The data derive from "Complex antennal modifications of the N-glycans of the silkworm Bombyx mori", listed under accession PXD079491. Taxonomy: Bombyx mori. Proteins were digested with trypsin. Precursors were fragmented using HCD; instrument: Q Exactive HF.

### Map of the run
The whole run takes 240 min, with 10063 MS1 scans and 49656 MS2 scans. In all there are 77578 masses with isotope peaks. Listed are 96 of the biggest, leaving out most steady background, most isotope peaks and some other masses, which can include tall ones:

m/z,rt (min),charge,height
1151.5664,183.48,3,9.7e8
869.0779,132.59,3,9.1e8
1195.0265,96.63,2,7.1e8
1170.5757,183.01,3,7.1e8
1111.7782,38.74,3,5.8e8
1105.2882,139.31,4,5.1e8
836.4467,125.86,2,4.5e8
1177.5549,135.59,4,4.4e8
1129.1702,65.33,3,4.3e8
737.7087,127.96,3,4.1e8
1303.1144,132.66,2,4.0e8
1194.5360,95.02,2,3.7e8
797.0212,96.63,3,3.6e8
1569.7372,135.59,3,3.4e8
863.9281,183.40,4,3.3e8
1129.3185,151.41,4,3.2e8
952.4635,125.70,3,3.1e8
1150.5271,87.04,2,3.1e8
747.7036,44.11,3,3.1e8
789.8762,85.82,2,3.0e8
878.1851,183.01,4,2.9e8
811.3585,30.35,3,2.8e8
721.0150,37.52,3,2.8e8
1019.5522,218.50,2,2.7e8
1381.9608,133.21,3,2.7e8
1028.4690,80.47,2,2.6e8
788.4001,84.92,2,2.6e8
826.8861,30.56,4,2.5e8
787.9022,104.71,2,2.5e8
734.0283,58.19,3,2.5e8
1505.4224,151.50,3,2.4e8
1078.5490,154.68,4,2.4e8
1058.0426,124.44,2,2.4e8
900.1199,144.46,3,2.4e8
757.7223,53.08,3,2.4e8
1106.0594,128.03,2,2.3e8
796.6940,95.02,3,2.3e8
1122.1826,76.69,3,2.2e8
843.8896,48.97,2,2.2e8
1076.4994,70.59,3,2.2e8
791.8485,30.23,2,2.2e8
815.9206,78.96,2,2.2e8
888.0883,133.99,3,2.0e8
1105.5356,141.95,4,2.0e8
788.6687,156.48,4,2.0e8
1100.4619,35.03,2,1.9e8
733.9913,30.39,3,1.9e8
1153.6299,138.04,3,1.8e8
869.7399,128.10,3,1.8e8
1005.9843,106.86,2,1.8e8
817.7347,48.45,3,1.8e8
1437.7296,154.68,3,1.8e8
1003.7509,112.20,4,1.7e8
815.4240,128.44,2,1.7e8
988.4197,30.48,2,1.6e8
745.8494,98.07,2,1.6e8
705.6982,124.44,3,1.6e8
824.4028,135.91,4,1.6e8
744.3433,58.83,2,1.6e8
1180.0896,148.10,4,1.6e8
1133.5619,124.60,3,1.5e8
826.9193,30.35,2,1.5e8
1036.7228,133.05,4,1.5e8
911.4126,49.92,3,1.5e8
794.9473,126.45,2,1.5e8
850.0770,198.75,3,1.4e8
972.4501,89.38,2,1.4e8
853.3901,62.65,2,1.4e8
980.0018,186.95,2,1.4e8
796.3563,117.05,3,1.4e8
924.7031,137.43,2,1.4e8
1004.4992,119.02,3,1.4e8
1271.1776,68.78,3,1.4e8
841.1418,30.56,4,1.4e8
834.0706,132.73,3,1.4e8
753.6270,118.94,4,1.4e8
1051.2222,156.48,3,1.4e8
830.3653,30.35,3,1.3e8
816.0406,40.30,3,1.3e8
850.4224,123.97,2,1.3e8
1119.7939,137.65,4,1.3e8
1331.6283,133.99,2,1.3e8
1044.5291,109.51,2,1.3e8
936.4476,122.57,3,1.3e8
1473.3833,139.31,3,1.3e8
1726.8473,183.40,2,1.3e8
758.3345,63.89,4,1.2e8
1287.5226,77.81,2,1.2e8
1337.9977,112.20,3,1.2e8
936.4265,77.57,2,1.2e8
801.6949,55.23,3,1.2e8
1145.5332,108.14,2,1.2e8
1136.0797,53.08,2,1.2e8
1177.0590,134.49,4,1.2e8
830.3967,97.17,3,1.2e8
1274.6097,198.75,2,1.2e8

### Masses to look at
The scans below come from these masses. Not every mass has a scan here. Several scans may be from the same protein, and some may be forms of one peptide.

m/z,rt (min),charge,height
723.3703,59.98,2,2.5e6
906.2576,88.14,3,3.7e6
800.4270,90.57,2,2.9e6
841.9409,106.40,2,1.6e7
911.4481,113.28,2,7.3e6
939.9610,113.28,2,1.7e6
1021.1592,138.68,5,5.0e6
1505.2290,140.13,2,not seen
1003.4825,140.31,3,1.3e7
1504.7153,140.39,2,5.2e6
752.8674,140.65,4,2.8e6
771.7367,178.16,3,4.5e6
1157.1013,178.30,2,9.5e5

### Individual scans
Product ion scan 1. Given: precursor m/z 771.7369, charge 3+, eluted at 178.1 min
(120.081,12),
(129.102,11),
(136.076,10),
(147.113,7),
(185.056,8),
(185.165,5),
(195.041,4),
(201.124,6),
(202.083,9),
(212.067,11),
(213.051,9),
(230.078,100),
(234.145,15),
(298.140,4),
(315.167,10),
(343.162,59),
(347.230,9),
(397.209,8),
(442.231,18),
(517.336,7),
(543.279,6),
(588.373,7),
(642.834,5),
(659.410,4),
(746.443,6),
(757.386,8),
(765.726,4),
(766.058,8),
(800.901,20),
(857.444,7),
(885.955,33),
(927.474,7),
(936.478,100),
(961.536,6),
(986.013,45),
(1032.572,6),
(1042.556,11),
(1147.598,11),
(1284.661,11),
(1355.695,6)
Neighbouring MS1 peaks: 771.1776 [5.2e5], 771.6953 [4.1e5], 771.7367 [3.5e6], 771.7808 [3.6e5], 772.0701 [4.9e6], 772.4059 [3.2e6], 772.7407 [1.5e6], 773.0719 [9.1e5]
Assigned peaks:
- 129.102: y(1)-H2O
- 147.113: y(1)
- 201.124: internal VT
- 202.083: a(2)
- 212.067: b(2)-H2O
- 213.051: b(2)-NH3
- 230.078: b(2)
- 234.145: y(2)
- 315.167: a(3)
- 343.162: b(3)
- 347.230: y(3)
- 442.231: b(4)
- 517.336: y(5)
- 543.279: b(5)
- 588.373: y(6)
- 642.834: y(13)²⁺
- 659.410: y(7)
- 746.443: y(8)
- 757.386: y(16)²⁺
- 765.726: parent-H2O³⁺
- 766.058: parent-NH3³⁺
- 800.901: y(17)²⁺
- 857.444: y(18)²⁺
- 885.955: y(19)²⁺
- 927.474: y(20)-H2O²⁺
- 936.478: y(20)²⁺
- 961.536: y(10)
- 986.013: y(21)²⁺
- 1032.572: y(11)
- 1042.556: y(22)²⁺
- 1147.598: y(12)
- 1284.661: y(13)
- 1355.695: y(14)
Peptide: DNLVTGLSSAAHDASQSAAGLLSK, probability 0.99
Source protein: Perilipin-4-like (A0A8R2DLM7)

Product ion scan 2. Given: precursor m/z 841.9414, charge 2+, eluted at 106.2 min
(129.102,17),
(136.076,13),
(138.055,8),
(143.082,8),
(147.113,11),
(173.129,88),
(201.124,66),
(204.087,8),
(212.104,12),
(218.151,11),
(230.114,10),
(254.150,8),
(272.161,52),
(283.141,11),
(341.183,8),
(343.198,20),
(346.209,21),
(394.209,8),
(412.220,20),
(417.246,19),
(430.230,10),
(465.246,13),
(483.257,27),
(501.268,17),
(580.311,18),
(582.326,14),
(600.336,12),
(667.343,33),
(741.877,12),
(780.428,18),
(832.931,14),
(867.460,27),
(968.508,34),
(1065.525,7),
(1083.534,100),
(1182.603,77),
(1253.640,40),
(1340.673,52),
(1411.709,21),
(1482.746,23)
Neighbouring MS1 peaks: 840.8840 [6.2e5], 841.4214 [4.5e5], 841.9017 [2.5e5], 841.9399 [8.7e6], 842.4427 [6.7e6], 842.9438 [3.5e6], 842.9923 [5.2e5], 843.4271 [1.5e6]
Assigned peaks:
- 129.102: y(1)-H2O
- 136.076: immonium Y
- 143.082: internal AA
- 147.113: y(1)
- 173.129: a(2)
- 201.124: b(2)
- 212.104: internal AAS-H2O
- 218.151: y(2)
- 230.114: internal AAS
- 254.150: b(3)-H2O
- 272.161: b(3)
- 343.198: b(4)
- 346.209: y(4)
- 412.220: b(5)-H2O
- 417.246: y(5)
- 430.230: b(5)
- 483.257: b(6)-H2O
- 501.268: b(6)
- 580.311: y(6)
- 582.326: b(7)-H2O
- 600.336: b(7)
- 667.343: y(7)
- 741.877: y(16)²⁺
- 780.428: y(8)
- 832.931: parent-H2O²⁺
- 867.460: y(9)
- 968.508: y(10)
- 1065.525: y(11)-H2O
- 1083.534: y(11)
- 1182.603: y(12)
- 1253.640: y(13)
- 1340.673: y(14)
- 1411.709: y(15)
- 1482.746: y(16)
Peptide: TVAASAVDTSLSYAGAAK, probability 0.99
Source protein: Perilipin-4-like (A0A8R2DLM7)

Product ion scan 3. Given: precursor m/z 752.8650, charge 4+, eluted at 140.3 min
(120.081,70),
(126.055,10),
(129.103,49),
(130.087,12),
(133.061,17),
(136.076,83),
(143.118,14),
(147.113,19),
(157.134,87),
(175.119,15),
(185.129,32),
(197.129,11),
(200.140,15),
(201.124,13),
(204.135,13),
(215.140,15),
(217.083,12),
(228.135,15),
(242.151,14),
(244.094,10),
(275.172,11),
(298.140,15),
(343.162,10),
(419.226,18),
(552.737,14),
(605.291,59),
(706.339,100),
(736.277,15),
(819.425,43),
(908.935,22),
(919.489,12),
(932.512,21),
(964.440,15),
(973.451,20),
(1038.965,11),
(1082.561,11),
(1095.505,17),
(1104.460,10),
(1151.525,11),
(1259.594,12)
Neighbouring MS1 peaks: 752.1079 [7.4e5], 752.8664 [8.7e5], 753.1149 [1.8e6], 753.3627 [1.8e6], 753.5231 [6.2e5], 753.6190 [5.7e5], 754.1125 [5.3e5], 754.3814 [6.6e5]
Assigned peaks:
- 120.081: immonium F
- 129.103: y(1)-H2O
- 130.087: y(1)-NH3
- 147.113: y(1)
- 200.140: y(2)-H2O
- 201.124: y(2)-NH3
- 217.083: b(2)
- 275.172: y(3)
- 298.140: b(3)-H2O
- 908.935: y(17)²⁺
- 964.440: y(18)-NH3²⁺
- 1082.561: y(10)-NH3
Peptide: DTVATTLFNTQDSSDLAERPEDVVEGAK, probability 0.60 / another sequence or form, probability 0.40
Source protein: Perilipin-4-like (A0A8R2DLM7), if the peptide is right

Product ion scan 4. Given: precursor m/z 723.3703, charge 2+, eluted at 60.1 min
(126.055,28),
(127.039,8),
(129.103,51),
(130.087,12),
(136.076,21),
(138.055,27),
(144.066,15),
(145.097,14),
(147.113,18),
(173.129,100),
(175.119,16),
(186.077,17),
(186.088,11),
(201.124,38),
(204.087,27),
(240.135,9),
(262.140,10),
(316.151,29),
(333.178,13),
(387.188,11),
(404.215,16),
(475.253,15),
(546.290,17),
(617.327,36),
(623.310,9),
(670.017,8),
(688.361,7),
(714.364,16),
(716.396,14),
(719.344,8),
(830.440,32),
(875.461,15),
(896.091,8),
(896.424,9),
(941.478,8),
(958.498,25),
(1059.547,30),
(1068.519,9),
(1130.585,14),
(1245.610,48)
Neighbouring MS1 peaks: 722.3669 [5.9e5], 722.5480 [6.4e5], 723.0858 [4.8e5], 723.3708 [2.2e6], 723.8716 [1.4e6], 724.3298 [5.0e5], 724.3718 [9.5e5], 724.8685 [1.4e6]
Assigned peaks:
- 129.103: y(1)-H2O
- 130.087: y(1)-NH3
- 147.113: y(1)
- 173.129: a(2)
- 201.124: b(2)
- 262.140: y(2)
- 316.151: b(3)
- 333.178: y(3)
- 387.188: b(4)
- 404.215: y(4)
- 475.253: y(5)
- 546.290: y(6)
- 617.327: y(7)
- 623.310: y(13)²⁺
- 714.364: parent-H2O²⁺
- 716.396: y(8)
- 830.440: y(9)
- 941.478: y(10)-NH3
- 958.498: y(10)
- 1059.547: y(11)
- 1130.585: y(12)
- 1245.610: y(13)
Peptide: TVDATQNVAAAAADK, probability 0.99
Source protein: Perilipin-4-like (A0A8R2DLM7)

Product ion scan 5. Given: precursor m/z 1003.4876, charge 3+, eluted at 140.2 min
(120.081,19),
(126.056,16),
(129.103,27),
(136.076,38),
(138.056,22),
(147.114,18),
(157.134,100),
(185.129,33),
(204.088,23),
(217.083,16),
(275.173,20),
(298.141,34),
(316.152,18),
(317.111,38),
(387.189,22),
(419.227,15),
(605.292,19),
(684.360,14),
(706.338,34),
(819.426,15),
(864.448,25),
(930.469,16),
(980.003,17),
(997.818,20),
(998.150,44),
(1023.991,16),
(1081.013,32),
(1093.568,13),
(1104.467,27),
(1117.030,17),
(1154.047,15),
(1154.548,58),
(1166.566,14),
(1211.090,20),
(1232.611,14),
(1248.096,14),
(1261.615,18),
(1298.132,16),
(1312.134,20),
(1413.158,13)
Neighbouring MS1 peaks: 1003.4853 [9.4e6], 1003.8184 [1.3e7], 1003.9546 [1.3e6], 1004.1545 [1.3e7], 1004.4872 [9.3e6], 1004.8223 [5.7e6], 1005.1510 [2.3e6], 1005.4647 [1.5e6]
Assigned peaks:
- 120.081: immonium F
- 129.103: y(1)-H2O
- 147.114: y(1)
- 217.083: b(2)
- 275.173: y(3)
- 298.141: b(3)-H2O
- 316.152: b(3)
- 387.189: b(4)
- 684.360: b(7)-H2O
- 997.818: parent-NH3³⁺
- 998.150: parent-NH3³⁺+i
- 1154.047: y(21)²⁺
Peptide: DTVATTLFNTQDSSDLAERPEDVVEGAK, probability 0.60 / another sequence or form, probability 0.40
Source protein: Perilipin-4-like (A0A8R2DLM7), if the peptide is right

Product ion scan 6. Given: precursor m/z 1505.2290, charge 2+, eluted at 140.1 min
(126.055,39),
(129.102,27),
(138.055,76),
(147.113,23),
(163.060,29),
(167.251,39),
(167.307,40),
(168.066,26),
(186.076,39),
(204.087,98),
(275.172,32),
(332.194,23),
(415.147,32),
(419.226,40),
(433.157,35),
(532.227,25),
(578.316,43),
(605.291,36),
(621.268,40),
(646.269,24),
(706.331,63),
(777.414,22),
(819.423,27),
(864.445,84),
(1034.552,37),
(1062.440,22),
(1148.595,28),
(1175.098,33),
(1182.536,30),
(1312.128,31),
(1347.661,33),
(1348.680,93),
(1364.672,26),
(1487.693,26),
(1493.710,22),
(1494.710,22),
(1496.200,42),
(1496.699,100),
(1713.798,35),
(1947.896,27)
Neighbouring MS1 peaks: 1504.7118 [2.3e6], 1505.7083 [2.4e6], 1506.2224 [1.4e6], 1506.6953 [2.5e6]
Assigned peaks:
- 129.102: y(1)-H2O
- 147.113: y(1)
- 275.172: y(3)
- 1312.128: y(24)²⁺
- 1347.661: y(25)²⁺
- 1496.200: parent-H2O²⁺
- 1496.699: parent-NH3²⁺
Peptide: DTVATTLFN[+0.9840]TQDSSDLAERPEDVVEGAK, probability 0.30 / DTVATTLFNTQ[+0.9840]DSSDLAERPEDVVEGAK, probability 0.15 / DTVATTLFNTQDSSDLAERPEDVVEGAK isolated at M+1, probability 0.05 / another sequence or form, probability 0.50
Source protein: Perilipin-4-like (A0A8R2DLM7), if the peptide is right

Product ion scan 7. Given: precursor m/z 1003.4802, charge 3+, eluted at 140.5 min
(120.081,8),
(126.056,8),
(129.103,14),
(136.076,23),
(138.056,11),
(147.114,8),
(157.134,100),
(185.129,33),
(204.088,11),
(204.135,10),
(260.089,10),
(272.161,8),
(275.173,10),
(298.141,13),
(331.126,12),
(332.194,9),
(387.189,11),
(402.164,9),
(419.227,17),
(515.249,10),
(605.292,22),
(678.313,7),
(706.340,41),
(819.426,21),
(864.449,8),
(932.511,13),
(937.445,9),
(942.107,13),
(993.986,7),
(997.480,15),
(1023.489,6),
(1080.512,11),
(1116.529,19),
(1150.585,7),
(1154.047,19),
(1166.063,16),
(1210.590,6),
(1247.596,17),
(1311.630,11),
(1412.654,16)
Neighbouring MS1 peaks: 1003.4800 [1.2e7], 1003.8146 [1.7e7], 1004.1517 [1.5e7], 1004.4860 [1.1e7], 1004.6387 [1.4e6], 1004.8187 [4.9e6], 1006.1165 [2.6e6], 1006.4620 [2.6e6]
Assigned peaks:
- 120.081: immonium F
- 129.103: y(1)-H2O
- 147.114: y(1)
- 275.173: y(3)
- 298.141: b(3)-H2O
- 387.189: b(4)
- 997.480: parent-H2O³⁺
- 1023.489: y(19)²⁺
- 1080.512: y(20)²⁺
- 1154.047: y(21)²⁺
- 1210.590: y(22)²⁺
- 1311.630: y(24)²⁺
Peptide: DTVATTLFNTQDSSDLAERPEDVVEGAK, probability 0.90
Source protein: Perilipin-4-like (A0A8R2DLM7)

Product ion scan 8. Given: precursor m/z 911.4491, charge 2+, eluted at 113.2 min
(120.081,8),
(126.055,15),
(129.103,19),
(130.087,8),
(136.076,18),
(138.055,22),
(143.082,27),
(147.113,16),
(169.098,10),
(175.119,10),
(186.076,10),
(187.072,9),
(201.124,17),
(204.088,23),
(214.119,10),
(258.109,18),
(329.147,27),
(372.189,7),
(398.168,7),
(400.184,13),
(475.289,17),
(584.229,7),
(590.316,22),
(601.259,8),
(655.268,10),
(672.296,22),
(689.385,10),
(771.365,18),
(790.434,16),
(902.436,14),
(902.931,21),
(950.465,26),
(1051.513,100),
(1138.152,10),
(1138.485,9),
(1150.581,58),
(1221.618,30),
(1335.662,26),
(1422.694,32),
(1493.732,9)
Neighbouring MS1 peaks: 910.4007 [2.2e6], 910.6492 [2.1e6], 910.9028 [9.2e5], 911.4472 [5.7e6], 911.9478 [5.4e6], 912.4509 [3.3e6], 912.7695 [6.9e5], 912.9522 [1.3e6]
Assigned peaks:
- 129.103: y(1)-H2O
- 130.087: y(1)-NH3
- 143.082: b(2)
- 147.113: y(1)
- 187.072: internal AD
- 201.124: internal VT
- 214.119: b(3)
- 258.109: internal AAD
- 329.147: b(4)
- 372.189: a(5)
- 400.184: b(5)
- 475.289: y(4)
- 584.229: b(7)-NH3
- 590.316: y(5)
- 601.259: b(7)
- 655.268: b(8)-NH3
- 672.296: b(8)
- 689.385: y(6)
- 771.365: b(9)
- 790.434: y(7)
- 902.436: parent-H2O²⁺
- 902.931: parent-NH3²⁺
- 950.465: y(8)
- 1051.513: y(9)
- 1150.581: y(10)
- 1221.618: y(11)
- 1335.662: y(12)
- 1422.694: y(13)
- 1493.732: y(14)
Peptide: AAADASNAVTC[+57.0215]TVDNTLK, probability 0.99
Source protein: Perilipin-4-like (A0A8R2DLM7)

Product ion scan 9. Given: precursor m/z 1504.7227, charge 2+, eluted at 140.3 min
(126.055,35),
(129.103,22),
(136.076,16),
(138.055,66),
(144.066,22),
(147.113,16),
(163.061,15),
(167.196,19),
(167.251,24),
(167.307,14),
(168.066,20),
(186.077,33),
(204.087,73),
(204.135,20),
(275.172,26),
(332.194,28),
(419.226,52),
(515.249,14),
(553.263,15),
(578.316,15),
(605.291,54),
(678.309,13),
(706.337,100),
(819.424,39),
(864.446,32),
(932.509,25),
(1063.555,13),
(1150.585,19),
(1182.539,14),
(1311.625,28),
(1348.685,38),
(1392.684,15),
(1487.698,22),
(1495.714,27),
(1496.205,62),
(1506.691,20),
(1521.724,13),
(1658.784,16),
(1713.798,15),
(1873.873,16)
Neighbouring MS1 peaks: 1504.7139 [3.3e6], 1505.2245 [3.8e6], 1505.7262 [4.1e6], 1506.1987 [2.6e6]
Same neutral mass as scan 7, in a different charge state and at about the same time. The peaks in common include scan 7's y(1), y(3) and y(24)²⁺.
Assigned peaks:
- 129.103: y(1)-H2O
- 147.113: y(1)
- 275.172: y(3)
- 1311.625: y(24)²⁺
- 1495.714: parent-H2O²⁺
- 1496.205: parent-NH3²⁺
Peptide: DTVATTLFNTQDSSDLAERPEDVVEGAK, probability 0.60 / another sequence or form, probability 0.40
Source protein: Perilipin-4-like (A0A8R2DLM7), if the peptide is right

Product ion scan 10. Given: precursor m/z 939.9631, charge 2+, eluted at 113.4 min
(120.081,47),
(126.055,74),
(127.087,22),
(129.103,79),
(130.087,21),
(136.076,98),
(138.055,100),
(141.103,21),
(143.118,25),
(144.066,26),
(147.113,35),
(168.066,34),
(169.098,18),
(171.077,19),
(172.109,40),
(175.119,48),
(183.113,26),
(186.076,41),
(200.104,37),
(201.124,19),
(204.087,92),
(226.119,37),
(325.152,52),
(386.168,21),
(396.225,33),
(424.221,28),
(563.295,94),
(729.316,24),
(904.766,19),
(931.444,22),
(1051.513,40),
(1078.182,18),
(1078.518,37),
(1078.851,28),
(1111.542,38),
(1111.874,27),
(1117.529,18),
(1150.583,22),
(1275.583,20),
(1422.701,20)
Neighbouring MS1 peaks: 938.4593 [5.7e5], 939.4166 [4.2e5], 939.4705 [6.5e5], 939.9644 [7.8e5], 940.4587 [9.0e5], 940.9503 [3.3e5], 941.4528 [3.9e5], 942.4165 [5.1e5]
Assigned peaks:
- 129.103: y(1)-H2O
- 130.087: y(1)-NH3
- 147.113: y(1)
- 172.109: a(2)
- 200.104: b(2)
- 386.168: b(4)
- 729.316: b(8)
- 931.444: parent-NH3²⁺
- 1051.513: y(9)
- 1150.583: y(10)
- 1422.701: y(13)
Peptide: [+57.0215]-AAADASNAVTC[+57.0215]TVDNTLK, probability 0.35 / another sequence or form, probability 0.65
Source protein: Perilipin-4-like (A0A8R2DLM7), if the peptide is right

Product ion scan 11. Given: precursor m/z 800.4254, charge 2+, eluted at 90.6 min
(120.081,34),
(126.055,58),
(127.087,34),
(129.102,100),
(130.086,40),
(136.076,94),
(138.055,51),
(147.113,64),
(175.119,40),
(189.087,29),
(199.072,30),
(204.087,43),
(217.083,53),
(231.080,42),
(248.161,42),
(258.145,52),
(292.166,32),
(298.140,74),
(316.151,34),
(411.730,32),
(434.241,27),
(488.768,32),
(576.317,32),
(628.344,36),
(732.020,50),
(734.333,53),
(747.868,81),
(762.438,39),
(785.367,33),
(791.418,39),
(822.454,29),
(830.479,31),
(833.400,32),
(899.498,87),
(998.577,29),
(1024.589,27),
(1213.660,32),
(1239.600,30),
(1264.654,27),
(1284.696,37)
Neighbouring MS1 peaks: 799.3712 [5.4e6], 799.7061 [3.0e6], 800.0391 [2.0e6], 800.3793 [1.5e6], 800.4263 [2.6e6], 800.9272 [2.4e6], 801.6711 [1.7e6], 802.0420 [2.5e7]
Assigned peaks:
- 129.102: y(1)-H2O
- 130.086: y(1)-NH3
- 147.113: y(1)
- 189.087: a(2)
- 199.072: b(2)-H2O
- 217.083: b(2)
- 248.161: y(2)
- 298.140: b(3)-H2O
- 316.151: b(3)
- 762.438: y(7)
- 791.418: parent-H2O²⁺
- 899.498: y(8)
- 1213.660: y(11)
- 1239.600: b(12)
- 1284.696: y(12)
Peptide: DTVANTVHSTVNLTK, probability 0.99
Source protein: Perilipin-4-like (A0A8R2DLM7)

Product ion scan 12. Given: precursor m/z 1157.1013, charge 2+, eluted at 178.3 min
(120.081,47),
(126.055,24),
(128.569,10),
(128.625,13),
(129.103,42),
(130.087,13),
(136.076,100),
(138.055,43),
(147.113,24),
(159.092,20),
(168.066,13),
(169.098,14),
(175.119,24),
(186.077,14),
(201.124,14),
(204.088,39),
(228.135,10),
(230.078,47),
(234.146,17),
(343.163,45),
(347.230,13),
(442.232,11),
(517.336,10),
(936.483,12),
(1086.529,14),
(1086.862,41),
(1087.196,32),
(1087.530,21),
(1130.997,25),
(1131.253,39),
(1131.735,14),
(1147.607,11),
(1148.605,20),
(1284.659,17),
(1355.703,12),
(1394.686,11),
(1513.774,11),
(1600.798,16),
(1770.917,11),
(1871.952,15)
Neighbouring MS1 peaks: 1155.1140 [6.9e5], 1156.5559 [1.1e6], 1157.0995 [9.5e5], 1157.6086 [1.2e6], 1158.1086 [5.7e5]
Same neutral mass as scan 1, at another charge and at about the same time. Recurring here: scan 1's y(1), y(2), y(3), y(5), y(12), y(13), y(14) and y(20)²⁺.
Assigned peaks:
- 129.103: y(1)-H2O
- 130.087: y(1)-NH3
- 147.113: y(1)
- 230.078: b(2)
- 234.146: y(2)
- 343.163: b(3)
- 347.230: y(3)
- 442.232: b(4)
- 517.336: y(5)
- 936.483: y(20)²⁺
- 1147.607: y(12)
- 1284.659: y(13)
- 1355.703: y(14)
- 1513.774: y(16)
- 1600.798: y(17)
- 1770.917: y(19)
- 1871.952: y(20)
Peptide: DNLVTGLSSAAHDASQSAAGLLSK, probability 0.99
Source protein: Perilipin-4-like (A0A8R2DLM7)

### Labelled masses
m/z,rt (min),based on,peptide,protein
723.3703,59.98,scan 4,TVDATQNVAAAAADK,Perilipin-4-like (A0A8R2DLM7)
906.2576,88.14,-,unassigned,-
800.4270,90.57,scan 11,DTVANTVHSTVNLTK,Perilipin-4-like (A0A8R2DLM7)
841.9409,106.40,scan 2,TVAASAVDTSLSYAGAAK,Perilipin-4-like (A0A8R2DLM7)
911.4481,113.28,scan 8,AAADASNAVTC[+57.0215]TVDNTLK,Perilipin-4-like (A0A8R2DLM7)
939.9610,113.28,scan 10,[+57.0215]-AAADASNAVTC[+57.0215]TVDNTLK (only a guess),"Perilipin-4-like (A0A8R2DLM7), if the peptide is right"
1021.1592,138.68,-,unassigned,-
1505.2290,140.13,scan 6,DTVATTLFN[+0.9840]TQDSSDLAERPEDVVEGAK (only a guess),"Perilipin-4-like (A0A8R2DLM7), if the peptide is right"
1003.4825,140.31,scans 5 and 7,DTVATTLFNTQDSSDLAERPEDVVEGAK,Perilipin-4-like (A0A8R2DLM7)
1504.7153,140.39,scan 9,DTVATTLFNTQDSSDLAERPEDVVEGAK (uncertain),"Perilipin-4-like (A0A8R2DLM7), if the peptide is right"
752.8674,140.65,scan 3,DTVATTLFNTQDSSDLAERPEDVVEGAK (uncertain),"Perilipin-4-like (A0A8R2DLM7), if the peptide is right"
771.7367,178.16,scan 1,DNLVTGLSSAAHDASQSAAGLLSK,Perilipin-4-like (A0A8R2DLM7)
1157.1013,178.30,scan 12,DNLVTGLSSAAHDASQSAAGLLSK,Perilipin-4-like (A0A8R2DLM7)

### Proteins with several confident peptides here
- Scans 1, 2, 4, 7, 8, 11 and 12: 6 peptides of Perilipin-4-like (A0A8R2DLM7). These scans cover residues 584-616, 640-654, 693-720, 781-798 and 831-854 of its 861 residues. Scans 3, 5, 6, 9 and 10 may belong here too.